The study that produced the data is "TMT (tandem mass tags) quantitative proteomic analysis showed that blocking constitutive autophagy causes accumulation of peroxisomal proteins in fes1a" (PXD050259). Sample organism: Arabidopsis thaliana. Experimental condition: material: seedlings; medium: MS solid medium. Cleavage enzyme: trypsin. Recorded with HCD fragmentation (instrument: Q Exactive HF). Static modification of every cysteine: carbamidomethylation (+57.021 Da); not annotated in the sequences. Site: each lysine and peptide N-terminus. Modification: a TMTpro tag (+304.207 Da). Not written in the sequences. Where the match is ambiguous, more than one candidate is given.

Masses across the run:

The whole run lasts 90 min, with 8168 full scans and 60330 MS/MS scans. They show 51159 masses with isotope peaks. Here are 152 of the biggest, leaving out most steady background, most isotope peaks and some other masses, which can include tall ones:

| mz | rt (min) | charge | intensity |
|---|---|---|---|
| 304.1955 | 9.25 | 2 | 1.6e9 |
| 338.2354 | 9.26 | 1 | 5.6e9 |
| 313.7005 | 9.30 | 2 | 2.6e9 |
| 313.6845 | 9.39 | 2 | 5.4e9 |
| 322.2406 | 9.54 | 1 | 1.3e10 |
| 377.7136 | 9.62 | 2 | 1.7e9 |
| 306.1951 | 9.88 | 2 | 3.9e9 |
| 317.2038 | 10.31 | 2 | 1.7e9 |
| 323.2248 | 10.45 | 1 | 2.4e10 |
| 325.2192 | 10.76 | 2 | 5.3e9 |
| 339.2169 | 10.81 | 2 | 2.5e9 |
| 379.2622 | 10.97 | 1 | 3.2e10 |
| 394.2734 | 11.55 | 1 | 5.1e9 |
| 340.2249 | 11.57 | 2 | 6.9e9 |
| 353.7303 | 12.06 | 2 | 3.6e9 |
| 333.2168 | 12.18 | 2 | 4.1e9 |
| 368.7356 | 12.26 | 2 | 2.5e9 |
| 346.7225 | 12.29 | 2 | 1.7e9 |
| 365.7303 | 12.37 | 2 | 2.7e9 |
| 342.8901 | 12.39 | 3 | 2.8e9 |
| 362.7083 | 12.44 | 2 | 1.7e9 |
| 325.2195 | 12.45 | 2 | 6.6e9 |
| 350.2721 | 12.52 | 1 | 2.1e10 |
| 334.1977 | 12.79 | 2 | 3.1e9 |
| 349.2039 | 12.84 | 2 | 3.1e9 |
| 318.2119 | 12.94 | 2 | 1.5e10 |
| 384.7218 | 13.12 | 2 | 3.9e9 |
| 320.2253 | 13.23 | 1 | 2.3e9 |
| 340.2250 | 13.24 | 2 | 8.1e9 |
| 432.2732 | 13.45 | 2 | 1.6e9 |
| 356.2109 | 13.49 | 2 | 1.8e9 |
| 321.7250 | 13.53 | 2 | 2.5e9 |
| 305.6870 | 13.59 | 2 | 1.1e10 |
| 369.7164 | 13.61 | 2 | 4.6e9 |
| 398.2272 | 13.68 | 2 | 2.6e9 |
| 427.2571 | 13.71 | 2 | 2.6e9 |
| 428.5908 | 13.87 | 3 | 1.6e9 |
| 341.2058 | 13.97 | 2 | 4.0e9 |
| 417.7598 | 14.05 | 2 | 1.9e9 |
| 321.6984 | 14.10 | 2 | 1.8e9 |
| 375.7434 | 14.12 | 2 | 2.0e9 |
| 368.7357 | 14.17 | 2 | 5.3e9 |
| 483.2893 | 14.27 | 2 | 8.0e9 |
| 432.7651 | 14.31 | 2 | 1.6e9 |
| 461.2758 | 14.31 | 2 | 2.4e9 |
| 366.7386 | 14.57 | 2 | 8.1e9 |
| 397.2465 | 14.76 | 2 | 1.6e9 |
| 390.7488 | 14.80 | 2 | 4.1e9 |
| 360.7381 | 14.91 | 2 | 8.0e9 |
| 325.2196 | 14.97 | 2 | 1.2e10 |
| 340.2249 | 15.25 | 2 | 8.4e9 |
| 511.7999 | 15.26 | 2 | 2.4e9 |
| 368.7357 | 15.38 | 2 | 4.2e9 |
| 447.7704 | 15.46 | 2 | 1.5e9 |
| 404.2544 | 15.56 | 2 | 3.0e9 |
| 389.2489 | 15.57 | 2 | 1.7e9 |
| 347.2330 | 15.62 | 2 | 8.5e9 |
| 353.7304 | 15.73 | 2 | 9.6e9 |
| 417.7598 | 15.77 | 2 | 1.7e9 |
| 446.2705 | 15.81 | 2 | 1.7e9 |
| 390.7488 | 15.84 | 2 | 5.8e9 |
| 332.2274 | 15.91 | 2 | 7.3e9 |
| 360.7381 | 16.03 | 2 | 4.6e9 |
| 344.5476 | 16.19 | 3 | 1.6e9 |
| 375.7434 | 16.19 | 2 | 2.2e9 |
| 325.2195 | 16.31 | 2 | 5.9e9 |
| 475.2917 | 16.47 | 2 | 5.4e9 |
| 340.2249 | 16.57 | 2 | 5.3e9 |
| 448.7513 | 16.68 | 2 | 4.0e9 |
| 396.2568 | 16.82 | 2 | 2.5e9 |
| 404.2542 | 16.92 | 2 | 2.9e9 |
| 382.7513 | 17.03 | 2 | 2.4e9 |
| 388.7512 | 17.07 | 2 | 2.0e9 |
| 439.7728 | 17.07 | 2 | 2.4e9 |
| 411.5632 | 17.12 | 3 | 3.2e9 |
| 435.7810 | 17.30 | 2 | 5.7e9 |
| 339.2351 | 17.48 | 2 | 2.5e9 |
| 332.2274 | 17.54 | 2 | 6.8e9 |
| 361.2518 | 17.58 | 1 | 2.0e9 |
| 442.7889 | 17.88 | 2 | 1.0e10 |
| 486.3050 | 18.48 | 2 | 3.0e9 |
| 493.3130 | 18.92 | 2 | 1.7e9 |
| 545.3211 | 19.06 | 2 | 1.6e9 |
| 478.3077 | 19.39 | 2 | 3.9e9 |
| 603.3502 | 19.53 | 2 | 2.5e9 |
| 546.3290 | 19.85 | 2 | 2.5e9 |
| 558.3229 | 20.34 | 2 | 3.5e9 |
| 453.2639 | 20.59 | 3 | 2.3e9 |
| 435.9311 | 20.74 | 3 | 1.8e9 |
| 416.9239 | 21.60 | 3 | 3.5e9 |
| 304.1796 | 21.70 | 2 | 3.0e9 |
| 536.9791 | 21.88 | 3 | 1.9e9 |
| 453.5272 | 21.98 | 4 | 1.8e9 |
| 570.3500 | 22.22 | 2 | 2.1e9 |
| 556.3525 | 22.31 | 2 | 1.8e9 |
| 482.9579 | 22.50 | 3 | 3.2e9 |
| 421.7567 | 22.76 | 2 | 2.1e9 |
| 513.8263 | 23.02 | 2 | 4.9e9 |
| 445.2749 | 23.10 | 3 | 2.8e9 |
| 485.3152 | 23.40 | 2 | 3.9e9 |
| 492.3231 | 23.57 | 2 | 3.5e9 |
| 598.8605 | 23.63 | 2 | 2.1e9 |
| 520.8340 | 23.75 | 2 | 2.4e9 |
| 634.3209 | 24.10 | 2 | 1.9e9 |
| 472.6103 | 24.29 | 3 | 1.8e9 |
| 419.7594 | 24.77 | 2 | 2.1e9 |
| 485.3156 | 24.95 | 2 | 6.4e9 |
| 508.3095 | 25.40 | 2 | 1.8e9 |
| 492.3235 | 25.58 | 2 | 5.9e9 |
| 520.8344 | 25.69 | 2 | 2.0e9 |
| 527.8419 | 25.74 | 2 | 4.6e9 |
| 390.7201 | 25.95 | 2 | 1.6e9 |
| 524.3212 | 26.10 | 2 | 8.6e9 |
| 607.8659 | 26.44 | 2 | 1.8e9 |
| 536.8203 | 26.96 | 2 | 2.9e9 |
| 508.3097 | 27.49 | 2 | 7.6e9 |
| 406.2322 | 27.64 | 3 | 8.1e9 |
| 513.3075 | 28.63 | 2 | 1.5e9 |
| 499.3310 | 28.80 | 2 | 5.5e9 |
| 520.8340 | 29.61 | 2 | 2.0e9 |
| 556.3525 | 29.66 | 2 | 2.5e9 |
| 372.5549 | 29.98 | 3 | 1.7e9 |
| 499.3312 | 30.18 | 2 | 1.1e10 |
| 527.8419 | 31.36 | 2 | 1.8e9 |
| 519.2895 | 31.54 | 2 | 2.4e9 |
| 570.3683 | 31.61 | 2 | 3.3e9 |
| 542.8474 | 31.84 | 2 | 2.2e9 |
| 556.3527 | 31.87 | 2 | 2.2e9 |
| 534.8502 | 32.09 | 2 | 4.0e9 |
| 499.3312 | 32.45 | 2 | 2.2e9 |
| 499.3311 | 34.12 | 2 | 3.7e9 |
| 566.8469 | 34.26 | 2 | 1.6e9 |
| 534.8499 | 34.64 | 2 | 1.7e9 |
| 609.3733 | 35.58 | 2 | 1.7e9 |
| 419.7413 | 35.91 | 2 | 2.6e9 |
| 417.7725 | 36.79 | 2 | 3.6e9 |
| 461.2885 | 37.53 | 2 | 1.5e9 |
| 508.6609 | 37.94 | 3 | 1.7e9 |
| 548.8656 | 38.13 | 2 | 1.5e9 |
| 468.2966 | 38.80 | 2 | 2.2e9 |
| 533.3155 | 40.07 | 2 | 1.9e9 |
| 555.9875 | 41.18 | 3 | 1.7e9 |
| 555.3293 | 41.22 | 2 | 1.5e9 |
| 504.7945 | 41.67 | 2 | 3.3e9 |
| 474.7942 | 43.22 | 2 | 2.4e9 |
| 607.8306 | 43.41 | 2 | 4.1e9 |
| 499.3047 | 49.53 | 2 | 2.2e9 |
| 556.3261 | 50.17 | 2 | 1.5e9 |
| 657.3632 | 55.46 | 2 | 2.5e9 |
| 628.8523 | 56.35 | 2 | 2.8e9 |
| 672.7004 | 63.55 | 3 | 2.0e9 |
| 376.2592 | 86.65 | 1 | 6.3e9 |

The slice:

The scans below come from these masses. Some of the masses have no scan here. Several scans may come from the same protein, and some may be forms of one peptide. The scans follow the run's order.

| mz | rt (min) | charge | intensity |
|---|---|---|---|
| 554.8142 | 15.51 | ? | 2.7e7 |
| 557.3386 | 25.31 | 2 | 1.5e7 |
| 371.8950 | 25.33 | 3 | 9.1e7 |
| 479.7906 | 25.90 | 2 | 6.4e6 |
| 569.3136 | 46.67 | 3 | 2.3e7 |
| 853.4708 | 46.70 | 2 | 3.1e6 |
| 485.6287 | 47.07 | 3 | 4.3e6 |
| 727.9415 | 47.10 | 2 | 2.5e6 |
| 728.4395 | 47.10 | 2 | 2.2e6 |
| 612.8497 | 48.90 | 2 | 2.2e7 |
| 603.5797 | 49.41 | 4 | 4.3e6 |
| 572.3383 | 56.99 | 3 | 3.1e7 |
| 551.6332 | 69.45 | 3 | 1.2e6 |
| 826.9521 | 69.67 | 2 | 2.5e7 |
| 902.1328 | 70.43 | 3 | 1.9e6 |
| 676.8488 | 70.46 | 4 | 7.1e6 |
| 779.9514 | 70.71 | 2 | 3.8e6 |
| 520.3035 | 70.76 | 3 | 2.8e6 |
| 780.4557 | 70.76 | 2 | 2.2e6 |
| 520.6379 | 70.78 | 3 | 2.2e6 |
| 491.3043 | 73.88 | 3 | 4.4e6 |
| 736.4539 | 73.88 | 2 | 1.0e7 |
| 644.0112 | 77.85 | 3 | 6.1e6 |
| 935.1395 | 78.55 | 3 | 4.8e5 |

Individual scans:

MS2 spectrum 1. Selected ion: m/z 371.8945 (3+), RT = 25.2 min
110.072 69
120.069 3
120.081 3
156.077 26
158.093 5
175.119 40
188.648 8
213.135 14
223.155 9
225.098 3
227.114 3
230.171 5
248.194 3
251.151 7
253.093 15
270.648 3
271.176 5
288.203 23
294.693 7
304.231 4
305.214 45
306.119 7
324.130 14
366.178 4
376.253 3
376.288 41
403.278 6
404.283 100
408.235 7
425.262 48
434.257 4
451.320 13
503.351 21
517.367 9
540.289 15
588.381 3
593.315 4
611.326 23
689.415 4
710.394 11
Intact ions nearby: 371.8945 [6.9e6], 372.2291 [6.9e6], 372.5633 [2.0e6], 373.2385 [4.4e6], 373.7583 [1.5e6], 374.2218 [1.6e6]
Plausible peptides:
1. VVADHIR	0.99
Protein: Alanine--tRNA ligase (ALATS, P36428)
What each peak is: y1 (175.119) | y2 (288.203) | y3 (425.262) | y3^2+ (213.135) | y4 (540.289) | y4^2+ (270.648) | y5 (611.326) | y6 (710.394) | b1 (404.283) | b2 (503.351) | b4 (689.415) | y1-NH3 (158.093) | y2-NH3 (271.176) | y3-NH3 (408.235) | y5-H2O (593.315) | a1 (376.288) | int(HI-CO) (223.155) | int(DH-CO) (225.098) | int(HI) (251.151) | int(DH) (253.093) | int(ADH) (324.130) | int(DHI) (366.178) | immonium H (110.072) | whole tag (305.214)

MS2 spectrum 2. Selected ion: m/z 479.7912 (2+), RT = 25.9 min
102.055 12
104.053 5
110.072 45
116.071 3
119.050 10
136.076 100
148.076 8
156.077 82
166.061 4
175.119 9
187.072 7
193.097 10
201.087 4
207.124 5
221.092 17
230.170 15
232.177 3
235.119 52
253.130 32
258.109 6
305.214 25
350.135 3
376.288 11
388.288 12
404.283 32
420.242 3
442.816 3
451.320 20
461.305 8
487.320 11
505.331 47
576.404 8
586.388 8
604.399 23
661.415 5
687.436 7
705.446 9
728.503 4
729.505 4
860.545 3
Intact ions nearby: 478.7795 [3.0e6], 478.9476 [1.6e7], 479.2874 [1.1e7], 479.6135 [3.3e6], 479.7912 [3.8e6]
Plausible peptides: no peptide assigned

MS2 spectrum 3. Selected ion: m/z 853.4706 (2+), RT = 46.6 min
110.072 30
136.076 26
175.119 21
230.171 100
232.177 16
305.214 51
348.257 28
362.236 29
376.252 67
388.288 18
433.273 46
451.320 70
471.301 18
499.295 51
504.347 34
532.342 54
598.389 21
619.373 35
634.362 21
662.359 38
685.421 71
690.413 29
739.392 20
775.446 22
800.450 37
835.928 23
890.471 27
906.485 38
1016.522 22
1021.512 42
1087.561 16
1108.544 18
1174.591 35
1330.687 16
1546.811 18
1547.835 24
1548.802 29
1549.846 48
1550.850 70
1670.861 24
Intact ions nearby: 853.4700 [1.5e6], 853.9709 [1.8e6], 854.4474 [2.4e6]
Plausible peptides:
1. AGVSATDDSFK	0.99
Protein: Alanine--tRNA ligase (ALATS, P36428)
What each peak is: y1 (451.320) | y2 (598.389) | y3 (685.421) | y4 (800.450) | y6 (1016.522) | y7 (1087.561) | y8 (1174.591) | y10 (1330.687) | b1 (376.252) | b2 (433.273) | b3 (532.342) | b4 (619.373) | b5 (690.413) | b7 (906.485) | b8 (1021.512) | b9 (1108.544) | a1 (348.257) | a3 (504.347) | whole tag (305.214)

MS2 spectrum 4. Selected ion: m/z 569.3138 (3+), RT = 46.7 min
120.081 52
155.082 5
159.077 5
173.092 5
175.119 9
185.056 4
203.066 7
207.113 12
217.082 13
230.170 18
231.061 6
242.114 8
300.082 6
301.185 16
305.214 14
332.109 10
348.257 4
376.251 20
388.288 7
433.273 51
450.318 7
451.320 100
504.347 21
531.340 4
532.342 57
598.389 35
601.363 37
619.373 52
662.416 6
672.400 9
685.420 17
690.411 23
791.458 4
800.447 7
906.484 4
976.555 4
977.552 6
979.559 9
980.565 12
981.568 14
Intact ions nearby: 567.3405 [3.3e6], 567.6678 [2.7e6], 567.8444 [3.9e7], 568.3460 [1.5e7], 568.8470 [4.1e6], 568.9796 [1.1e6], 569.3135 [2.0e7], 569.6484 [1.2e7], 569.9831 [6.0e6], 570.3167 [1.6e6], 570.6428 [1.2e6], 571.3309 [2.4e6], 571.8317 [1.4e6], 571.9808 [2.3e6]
The same neutral mass as scan 3, in a different charge state and at about the same time. Shared peaks include scan 3's b3, b4, b5, b7, y1, y2, y3 and y4.
Plausible peptides:
1. AGVSATDDSFK	0.99
Protein: Alanine--tRNA ligase (ALATS, P36428)
What each peak is: y1 (451.320) | y2 (598.389) | y3 (685.420) | y4 (800.447) | b1 (376.251) | b2 (433.273) | b3 (532.342) | b4 (619.373) | b5 (690.411) | b6 (791.458) | b7 (906.484) | b4-H2O (601.363) | b5-H2O (672.400) | a1 (348.257) | a3 (504.347) | a5 (662.416) | int(AT-H2O) (155.082) | int(SA) (159.077) | int(AT) (173.092) | int(DS-H2O) (185.056) | int(DS) (203.066) | int(TD) (217.082) | int(DD) (231.061) | int(TDD) (332.109) | immonium F (120.081) | whole tag (305.214)

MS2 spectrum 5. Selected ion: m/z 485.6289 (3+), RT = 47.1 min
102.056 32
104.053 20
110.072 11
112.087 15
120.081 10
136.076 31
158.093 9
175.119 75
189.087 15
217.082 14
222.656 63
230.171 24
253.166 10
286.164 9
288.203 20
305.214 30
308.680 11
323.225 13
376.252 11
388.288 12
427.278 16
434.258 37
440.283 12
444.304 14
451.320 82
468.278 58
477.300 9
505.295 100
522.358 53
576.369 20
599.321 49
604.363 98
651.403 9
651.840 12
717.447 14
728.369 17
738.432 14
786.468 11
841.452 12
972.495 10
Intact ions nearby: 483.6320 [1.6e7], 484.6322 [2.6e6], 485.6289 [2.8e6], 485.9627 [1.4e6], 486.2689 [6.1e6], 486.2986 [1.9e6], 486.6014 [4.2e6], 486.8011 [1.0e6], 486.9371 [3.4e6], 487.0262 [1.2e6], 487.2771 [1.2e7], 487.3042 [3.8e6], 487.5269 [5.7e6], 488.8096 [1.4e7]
Plausible peptides:
1. EAVLSEAK	0.99
Protein: Alanine--tRNA ligase (ALATS, P36428)
What each peak is: y1 (451.320) | y2 (522.358) | y3 (651.403) | y4 (738.432) | b1 (434.258) | b2 (505.295) | b3 (604.363) | b4 (717.447) | y2-NH3^2+ (253.166) | b5-H2O (786.468) | a2 (477.300) | a3 (576.369) | int(SE-CO) (189.087) | int(SE) (217.082) | immonium E (102.056) | whole tag (305.214)

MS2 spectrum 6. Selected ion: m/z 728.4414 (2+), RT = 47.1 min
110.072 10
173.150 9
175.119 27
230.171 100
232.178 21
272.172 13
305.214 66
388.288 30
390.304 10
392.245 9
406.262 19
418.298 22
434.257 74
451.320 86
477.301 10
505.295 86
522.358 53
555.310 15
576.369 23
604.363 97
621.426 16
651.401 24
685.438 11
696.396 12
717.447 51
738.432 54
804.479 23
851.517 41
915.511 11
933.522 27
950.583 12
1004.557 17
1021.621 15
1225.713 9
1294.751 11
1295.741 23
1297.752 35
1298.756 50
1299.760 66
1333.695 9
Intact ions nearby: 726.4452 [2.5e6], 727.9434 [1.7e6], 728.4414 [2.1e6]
Plausible peptides:
1. EAVLSEAK as its M+1 isotope	0.99
Protein: Alanine--tRNA ligase (ALATS, P36428)
What each peak is: y1 (451.320) | y2 (522.358) | y3 (651.401) | y4 (738.432) | y5 (851.517) | y6 (950.583) | y7 (1021.621) | b1 (434.257) | b2 (505.295) | b3 (604.363) | b4 (717.447) | b5 (804.479) | b6 (933.522) | b7 (1004.557) | b6-H2O (915.511) | a1 (406.262) | a2 (477.301) | a3 (576.369) | whole tag (305.214)

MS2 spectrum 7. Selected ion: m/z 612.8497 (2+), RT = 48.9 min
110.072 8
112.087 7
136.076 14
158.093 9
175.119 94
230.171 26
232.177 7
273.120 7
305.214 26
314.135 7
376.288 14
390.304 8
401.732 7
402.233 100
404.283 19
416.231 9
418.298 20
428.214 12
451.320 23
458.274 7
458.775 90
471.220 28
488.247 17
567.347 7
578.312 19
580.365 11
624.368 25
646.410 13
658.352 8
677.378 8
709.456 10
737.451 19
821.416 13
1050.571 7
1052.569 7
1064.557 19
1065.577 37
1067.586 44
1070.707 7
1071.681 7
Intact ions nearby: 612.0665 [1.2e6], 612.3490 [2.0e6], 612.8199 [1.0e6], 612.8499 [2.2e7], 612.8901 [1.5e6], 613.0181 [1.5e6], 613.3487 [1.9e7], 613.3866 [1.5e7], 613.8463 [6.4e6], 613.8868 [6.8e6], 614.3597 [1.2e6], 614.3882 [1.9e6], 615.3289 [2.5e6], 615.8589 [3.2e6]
Plausible peptides:
1. VYGLPTDR	0.99
Protein: Alanine--tRNA ligase (ALATS, P36428)
What each peak is: y1 (175.119) | y4 (488.247) | y6 (658.352) | y7 (821.416) | b1 (404.283) | b2 (567.347) | b3 (624.368) | b4 (737.451) | b7 (1050.571) | y1-NH3 (158.093) | y2-NH3 (273.120) | y4-NH3 (471.220) | a1 (376.288) | a4 (709.456) | int(PTD) (314.135) | immonium R-NH3 (112.087) | immonium Y (136.076) | whole tag (305.214)

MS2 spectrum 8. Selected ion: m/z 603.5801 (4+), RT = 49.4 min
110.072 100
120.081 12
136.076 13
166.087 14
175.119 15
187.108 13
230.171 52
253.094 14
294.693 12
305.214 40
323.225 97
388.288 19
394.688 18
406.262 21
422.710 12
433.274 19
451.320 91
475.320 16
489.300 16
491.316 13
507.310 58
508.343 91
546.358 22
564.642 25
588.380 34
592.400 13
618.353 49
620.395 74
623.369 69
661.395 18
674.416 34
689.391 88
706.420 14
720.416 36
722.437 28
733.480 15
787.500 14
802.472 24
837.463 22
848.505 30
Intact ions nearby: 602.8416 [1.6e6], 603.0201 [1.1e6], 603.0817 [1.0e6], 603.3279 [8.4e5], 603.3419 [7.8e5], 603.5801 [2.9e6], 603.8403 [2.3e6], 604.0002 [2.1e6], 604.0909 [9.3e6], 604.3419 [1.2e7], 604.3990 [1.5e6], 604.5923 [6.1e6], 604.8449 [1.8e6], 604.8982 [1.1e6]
Plausible peptides:
1. QAGGAIVM(+15.99)DADATSTLHK as its M+1 isotope	0.85
Protein: Alanine--tRNA ligase (ALATS, P36428)
What each peak is: y1 (451.320) | y2 (588.380) | y2^2+ (294.693) | b1 (433.274) | b4 (618.353) | b5 (689.391) | b6 (802.472) | a5 (661.395) | immonium H (110.072) | whole tag (305.214)

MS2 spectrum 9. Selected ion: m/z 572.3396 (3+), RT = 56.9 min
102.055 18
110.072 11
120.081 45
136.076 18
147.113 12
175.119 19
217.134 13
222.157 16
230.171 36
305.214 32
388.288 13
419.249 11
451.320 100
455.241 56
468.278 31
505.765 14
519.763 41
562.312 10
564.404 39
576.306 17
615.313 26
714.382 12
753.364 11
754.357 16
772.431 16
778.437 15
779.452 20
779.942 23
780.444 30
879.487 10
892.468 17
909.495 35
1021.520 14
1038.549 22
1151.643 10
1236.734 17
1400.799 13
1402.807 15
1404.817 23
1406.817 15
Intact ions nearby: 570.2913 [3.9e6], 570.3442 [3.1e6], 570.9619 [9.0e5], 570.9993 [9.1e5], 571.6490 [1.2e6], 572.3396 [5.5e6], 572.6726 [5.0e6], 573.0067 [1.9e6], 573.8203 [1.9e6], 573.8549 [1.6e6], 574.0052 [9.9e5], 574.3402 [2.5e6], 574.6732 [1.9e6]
Plausible peptides:
1. REFGDELLK	0.98
Protein: Glutathione S-transferase L3 (GSTL3, Q9LZ06)
What each peak is: y1 (451.320) | y2 (564.404) | b5^2+ (455.241) | b6^2+ (519.763) | b7^2+ (576.306) | immonium E (102.055) | immonium F (120.081) | whole tag (305.214)

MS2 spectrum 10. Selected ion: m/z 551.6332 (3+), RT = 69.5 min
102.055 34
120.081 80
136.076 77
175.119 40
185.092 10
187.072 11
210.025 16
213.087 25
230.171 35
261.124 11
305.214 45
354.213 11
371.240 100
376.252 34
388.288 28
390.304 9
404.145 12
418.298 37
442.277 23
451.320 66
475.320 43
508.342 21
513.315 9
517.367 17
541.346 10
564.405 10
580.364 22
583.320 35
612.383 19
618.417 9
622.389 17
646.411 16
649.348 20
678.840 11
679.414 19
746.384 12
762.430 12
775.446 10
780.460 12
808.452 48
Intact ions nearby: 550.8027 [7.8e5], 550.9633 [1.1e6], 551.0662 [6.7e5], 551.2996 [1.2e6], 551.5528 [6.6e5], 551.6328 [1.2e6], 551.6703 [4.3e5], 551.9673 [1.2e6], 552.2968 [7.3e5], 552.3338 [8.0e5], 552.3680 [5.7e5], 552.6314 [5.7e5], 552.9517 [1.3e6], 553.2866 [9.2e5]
Plausible peptides:
1. AVFGEVYPDPVR	0.90
Protein: Alanine--tRNA ligase (ALATS, P36428)
What each peak is: y1 (175.119) | y3 (371.240) | y5 (583.320) | y6 (746.384) | b1 (376.252) | b2 (475.320) | b3 (622.389) | b4 (679.414) | b5 (808.452) | y3-NH3 (354.213) | a5 (780.460) | int(PD-CO) (185.092) | int(GE) (187.072) | int(PD) (213.087) | int(YP) (261.124) | immonium E (102.055) | immonium F (120.081) | immonium Y (136.076) | whole tag (305.214)

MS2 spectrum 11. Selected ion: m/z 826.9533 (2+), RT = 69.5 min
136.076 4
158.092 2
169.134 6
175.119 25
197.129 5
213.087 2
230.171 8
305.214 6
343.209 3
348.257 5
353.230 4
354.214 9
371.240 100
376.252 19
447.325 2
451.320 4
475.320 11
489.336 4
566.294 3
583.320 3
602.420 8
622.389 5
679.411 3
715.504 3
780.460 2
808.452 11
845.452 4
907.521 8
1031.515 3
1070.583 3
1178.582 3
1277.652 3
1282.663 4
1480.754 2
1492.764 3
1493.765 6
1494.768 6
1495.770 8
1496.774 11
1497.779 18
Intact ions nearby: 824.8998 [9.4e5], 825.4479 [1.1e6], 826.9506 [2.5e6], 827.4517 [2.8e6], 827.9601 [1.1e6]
The same neutral mass as scan 10, in a different charge state and at about the same time. Shared peaks include scan 10's b1, b2, b3, b4, b5, y1, y3 and y5.
Plausible peptides:
1. AVFGEVYPDPVR	0.99
Protein: Alanine--tRNA ligase (ALATS, P36428)
What each peak is: y1 (175.119) | y3 (371.240) | y5 (583.320) | y7 (845.452) | y9 (1031.515) | y10 (1178.582) | y11 (1277.652) | b1 (376.252) | b2 (475.320) | b3 (622.389) | b4 (679.411) | b5 (808.452) | b6 (907.521) | b7 (1070.583) | b9 (1282.663) | y1-NH3 (158.092) | y3-H2O (353.230) | y3-NH3 (354.214) | y5-NH3 (566.294) | a1 (348.257) | a2 (447.325) | a5 (780.460) | int(PV-CO) (169.134) | int(PV) (197.129) | int(PD) (213.087) | immonium Y (136.076) | whole tag (305.214)

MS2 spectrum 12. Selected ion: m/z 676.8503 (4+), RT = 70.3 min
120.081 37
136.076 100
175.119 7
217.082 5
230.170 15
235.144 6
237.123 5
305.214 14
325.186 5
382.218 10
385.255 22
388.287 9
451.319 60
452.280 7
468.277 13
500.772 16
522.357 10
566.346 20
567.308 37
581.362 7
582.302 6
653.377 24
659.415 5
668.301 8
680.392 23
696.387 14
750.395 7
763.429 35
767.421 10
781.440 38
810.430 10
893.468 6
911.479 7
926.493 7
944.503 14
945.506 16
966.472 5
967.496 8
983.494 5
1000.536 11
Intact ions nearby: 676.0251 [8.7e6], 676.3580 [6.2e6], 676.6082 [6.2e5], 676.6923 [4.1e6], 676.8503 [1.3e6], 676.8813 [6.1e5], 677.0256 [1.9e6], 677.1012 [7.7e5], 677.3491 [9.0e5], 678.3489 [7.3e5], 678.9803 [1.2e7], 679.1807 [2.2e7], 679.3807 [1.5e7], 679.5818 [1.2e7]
Plausible peptides:
1. YLDNTFEGPSLYPEDHAK	0.99
Protein: Glutathione S-transferase L3 (GSTL3, Q9LZ06)
What each peak is: y1 (451.319) | y2 (522.357) | y3 (659.415) | y6 (1000.536) | y6^2+ (500.772) | y7^2+ (582.302) | b1 (468.277) | b2 (581.362) | b3 (696.387) | b4 (810.430) | b5 (911.479) | y11-H2O^2+ (750.395) | b5-H2O (893.468) | immonium F (120.081) | immonium Y (136.076) | whole tag (305.214)
Probably co-isolated: FDITYVDTNSDK, 3+, precursor 676.03. Ions: y2 (566.346) | b2 (567.308) | y3 (653.377) | b3 (680.392) | y4 (767.421) | b4 (781.440) | b5 (944.503) | y6 (983.494)

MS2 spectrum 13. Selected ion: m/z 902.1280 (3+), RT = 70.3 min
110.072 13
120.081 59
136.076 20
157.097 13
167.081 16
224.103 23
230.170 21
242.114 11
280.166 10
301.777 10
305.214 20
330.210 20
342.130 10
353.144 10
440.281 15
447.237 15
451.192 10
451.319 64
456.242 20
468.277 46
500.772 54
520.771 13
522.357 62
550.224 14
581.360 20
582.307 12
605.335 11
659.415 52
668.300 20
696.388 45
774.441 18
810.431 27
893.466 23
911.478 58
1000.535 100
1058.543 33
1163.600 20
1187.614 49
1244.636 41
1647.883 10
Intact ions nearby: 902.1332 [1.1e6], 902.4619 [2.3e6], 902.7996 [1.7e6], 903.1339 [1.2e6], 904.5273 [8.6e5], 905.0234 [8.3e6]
Same neutral mass as scan 12, at another charge and at about the same time. Recurring here: that scan's b4, b5, y1, y2, y3, y6, y6^2+ and y7^2+.
Plausible peptides:
1. YLDNTFEGPSLYPEDHAK	0.99
Protein: Glutathione S-transferase L3 (GSTL3, Q9LZ06)
What each peak is: y1 (451.319) | y2 (522.357) | y3 (659.415) | y3^2+ (330.210) | y4 (774.441) | y6 (1000.535) | y6^2+ (500.772) | y7 (1163.600) | y7^2+ (582.307) | b1 (468.277) | b2 (581.360) | b3 (696.388) | b4 (810.431) | b5 (911.478) | b6 (1058.543) | b5-H2O (893.466) | a1 (440.281) | int(GPS-H2O) (224.103) | int(GPS) (242.114) | int(PED) (342.130) | int(PEDHA) (550.224) | immonium H (110.072) | immonium F (120.081) | immonium Y (136.076) | whole tag (305.214)

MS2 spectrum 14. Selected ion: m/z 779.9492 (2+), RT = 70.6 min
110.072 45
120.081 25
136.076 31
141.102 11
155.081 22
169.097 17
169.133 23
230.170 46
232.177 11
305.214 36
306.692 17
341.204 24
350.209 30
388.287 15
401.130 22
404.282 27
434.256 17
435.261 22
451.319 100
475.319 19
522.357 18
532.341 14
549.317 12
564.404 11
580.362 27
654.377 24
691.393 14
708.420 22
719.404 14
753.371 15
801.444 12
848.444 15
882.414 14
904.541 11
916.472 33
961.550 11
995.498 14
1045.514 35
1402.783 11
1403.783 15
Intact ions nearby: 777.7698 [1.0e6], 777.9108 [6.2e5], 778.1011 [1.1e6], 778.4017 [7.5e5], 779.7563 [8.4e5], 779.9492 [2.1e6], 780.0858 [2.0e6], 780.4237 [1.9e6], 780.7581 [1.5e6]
Plausible peptides:
1. EFGDELLK	0.99
Protein: Glutathione S-transferase L3 (GSTL3, Q9LZ06)
What each peak is: y1 (451.319) | y2 (564.404) | b1 (434.256) | b4 (753.371) | b5 (882.414) | b6 (995.498) | y6-NH3 (961.550) | immonium F (120.081) | whole tag (305.214)

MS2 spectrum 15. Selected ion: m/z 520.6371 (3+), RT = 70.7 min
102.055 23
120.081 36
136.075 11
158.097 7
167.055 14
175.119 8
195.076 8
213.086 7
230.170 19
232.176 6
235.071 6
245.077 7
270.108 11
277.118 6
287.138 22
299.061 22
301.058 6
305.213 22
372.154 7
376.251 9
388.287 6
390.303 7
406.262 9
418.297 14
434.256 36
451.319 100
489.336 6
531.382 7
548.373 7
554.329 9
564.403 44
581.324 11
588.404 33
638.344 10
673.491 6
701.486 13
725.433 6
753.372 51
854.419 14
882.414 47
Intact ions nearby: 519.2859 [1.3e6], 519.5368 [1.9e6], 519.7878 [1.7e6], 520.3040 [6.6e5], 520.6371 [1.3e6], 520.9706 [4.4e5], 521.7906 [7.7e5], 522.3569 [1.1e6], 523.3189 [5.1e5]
Plausible peptides:
1. EFGDELLK as its M+1 isotope	0.99
Protein: Glutathione S-transferase L3 (GSTL3, Q9LZ06)
What each peak is: y1 (451.319) | y2 (564.403) | b1 (434.256) | b2 (581.324) | b3 (638.344) | b4 (753.372) | b5 (882.414) | a1 (406.262) | a5 (854.419) | int(DE) (245.077) | immonium E (102.055) | immonium F (120.081) | whole tag (305.213)

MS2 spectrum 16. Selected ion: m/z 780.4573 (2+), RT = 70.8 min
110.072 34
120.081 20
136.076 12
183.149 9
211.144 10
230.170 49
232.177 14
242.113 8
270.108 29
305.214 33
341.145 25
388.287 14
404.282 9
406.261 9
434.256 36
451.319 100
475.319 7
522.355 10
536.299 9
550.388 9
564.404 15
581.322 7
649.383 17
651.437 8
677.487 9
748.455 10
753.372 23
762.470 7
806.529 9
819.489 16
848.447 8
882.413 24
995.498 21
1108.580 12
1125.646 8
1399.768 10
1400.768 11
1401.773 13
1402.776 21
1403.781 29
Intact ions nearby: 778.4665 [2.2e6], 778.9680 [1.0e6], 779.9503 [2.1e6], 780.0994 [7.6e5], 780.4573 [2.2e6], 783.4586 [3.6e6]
Plausible peptides:
1. EFGDELLK as its M+1 isotope	0.99
Protein: Glutathione S-transferase L3 (GSTL3, Q9LZ06)
What each peak is: y1 (451.319) | y2 (564.404) | y3 (677.487) | y4 (806.529) | y7 (1125.646) | b1 (434.256) | b2 (581.322) | b4 (753.372) | b5 (882.413) | b6 (995.498) | b7 (1108.580) | a1 (406.261) | immonium F (120.081) | whole tag (305.214)

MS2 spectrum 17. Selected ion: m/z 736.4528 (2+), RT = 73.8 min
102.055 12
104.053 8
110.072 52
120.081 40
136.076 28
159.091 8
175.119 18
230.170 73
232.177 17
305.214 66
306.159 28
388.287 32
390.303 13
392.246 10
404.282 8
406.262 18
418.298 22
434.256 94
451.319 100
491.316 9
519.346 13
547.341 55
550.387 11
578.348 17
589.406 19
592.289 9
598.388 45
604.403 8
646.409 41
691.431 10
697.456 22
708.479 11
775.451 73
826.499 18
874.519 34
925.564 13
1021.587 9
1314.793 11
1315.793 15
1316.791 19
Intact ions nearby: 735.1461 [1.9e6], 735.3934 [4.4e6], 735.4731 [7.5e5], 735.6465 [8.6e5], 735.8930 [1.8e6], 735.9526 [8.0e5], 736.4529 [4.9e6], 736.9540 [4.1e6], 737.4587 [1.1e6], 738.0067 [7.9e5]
Plausible peptides:
1. EIVEVFK	0.99
Protein: Glutathione S-transferase L3 (GSTL3, Q9LZ06)
What each peak is: y1 (451.319) | y2 (598.388) | y3 (697.456) | y4 (826.499) | y5 (925.564) | b1 (434.256) | b2 (547.341) | b3 (646.409) | b4 (775.451) | b5 (874.519) | b6 (1021.587) | a1 (406.262) | a2 (519.346) | immonium E (102.055) | immonium F (120.081) | whole tag (305.214)

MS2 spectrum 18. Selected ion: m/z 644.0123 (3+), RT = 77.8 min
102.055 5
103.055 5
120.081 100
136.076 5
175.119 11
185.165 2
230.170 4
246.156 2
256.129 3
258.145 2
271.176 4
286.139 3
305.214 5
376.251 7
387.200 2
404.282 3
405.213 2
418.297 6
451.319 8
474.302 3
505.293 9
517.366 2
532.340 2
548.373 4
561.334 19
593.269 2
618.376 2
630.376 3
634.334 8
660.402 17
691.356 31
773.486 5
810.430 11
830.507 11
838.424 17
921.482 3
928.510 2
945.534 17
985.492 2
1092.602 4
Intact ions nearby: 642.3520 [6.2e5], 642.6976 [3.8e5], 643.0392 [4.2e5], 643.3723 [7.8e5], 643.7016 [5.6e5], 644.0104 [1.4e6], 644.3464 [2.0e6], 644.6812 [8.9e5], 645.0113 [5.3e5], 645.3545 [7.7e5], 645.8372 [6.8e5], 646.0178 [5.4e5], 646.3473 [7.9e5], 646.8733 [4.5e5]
Plausible peptides:
1. AEEGFFN(+0.98)GLVSSVIR	0.99
Protein: Alanine--tRNA ligase (ALATS, P36428)
What each peak is: y1 (175.119) | y4 (474.302) | y5 (561.334) | y6 (660.402) | y7 (773.486) | y8 (830.507) | y9 (945.534) | y10 (1092.602) | b1 (376.251) | b2 (505.293) | b3 (634.334) | b4 (691.356) | b5 (838.424) | b6 (985.492) | y2-NH3 (271.176) | y9-NH3 (928.510) | a5 (810.430) | int(N(+0.98)GL) (286.139) | immonium E (102.055) | immonium F (120.081) | whole tag (305.214)

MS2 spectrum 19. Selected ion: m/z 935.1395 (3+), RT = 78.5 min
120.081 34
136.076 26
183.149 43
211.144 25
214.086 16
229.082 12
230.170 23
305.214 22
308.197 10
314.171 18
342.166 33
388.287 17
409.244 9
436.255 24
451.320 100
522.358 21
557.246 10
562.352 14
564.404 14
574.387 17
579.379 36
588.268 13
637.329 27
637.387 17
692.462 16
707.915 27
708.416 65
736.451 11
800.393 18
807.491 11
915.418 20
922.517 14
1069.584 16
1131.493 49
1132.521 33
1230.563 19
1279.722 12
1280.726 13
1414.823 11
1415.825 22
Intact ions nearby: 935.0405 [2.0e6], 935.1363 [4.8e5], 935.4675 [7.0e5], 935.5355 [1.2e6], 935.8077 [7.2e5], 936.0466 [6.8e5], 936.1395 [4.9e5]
Plausible peptides:
1. MSNYDTDVFM(+15.99)PIFDDIQK	0.90
Protein: Alanine--tRNA ligase (ALATS, P36428)
What each peak is: y1 (451.320) | y2 (579.379) | y3 (692.462) | y4 (807.491) | y5 (922.517) | y6 (1069.584) | y8 (1279.722) | b1 (436.255) | b3 (637.329) | b4 (800.393) | b5 (915.418) | b7 (1131.493) | b8 (1230.563) | y2-NH3 (562.352) | int(PI-CO) (183.149) | int(PI) (211.144) | int(PIFDD) (588.268) | immonium F (120.081) | immonium Y (136.076) | whole tag (305.214) | y8 isotope (1280.726)

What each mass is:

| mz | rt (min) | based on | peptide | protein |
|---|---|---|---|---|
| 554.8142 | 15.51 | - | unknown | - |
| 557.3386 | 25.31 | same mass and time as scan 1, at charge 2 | VVADHIR | ALATS |
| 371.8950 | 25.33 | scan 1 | VVADHIR | ALATS |
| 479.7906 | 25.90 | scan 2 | unknown | - |
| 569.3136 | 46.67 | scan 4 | AGVSATDDSFK | ALATS |
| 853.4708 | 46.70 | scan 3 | AGVSATDDSFK | ALATS |
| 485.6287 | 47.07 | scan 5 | EAVLSEAK | ALATS |
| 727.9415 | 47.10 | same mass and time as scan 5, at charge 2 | EAVLSEAK | ALATS |
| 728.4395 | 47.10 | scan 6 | EAVLSEAK as its M+1 isotope | ALATS |
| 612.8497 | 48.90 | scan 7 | VYGLPTDR | ALATS |
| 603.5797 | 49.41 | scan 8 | QAGGAIVM(+15.99)DADATSTLHK as its M+1 isotope | ALATS |
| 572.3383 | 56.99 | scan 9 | REFGDELLK | GSTL3 |
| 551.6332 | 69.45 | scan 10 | AVFGEVYPDPVR | ALATS |
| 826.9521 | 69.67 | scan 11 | AVFGEVYPDPVR | ALATS |
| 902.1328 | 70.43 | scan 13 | YLDNTFEGPSLYPEDHAK | GSTL3 |
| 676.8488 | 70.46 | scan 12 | YLDNTFEGPSLYPEDHAK | GSTL3 |
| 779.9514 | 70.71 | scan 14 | EFGDELLK | GSTL3 |
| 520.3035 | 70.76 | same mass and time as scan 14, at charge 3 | EFGDELLK | GSTL3 |
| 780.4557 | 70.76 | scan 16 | EFGDELLK as its M+1 isotope | GSTL3 |
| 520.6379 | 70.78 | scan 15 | EFGDELLK as its M+1 isotope | GSTL3 |
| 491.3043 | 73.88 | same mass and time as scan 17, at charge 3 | EIVEVFK | GSTL3 |
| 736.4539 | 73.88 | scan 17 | EIVEVFK | GSTL3 |
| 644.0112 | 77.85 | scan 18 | AEEGFFN(+0.98)GLVSSVIR | ALATS |
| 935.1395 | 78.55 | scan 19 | MSNYDTDVFM(+15.99)PIFDDIQK | ALATS |

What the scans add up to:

- Scans 1, 3, 4, 5, 6, 7, 8, 10, 11, 18 and 19: 8 peptides of Alanine--tRNA ligase (ALATS, P36428). These scans cover residues 179-186, 308-325, 350-356, 394-408, 511-539, 712-719 and 726-737 of its 1003 residues.
- Scans 9, 12, 13, 14, 15, 16 and 17: 4 peptides of Glutathione S-transferase L3 (GSTL3, Q9LZ06). These scans cover residues 99-125 and 225-231 of its 235 residues.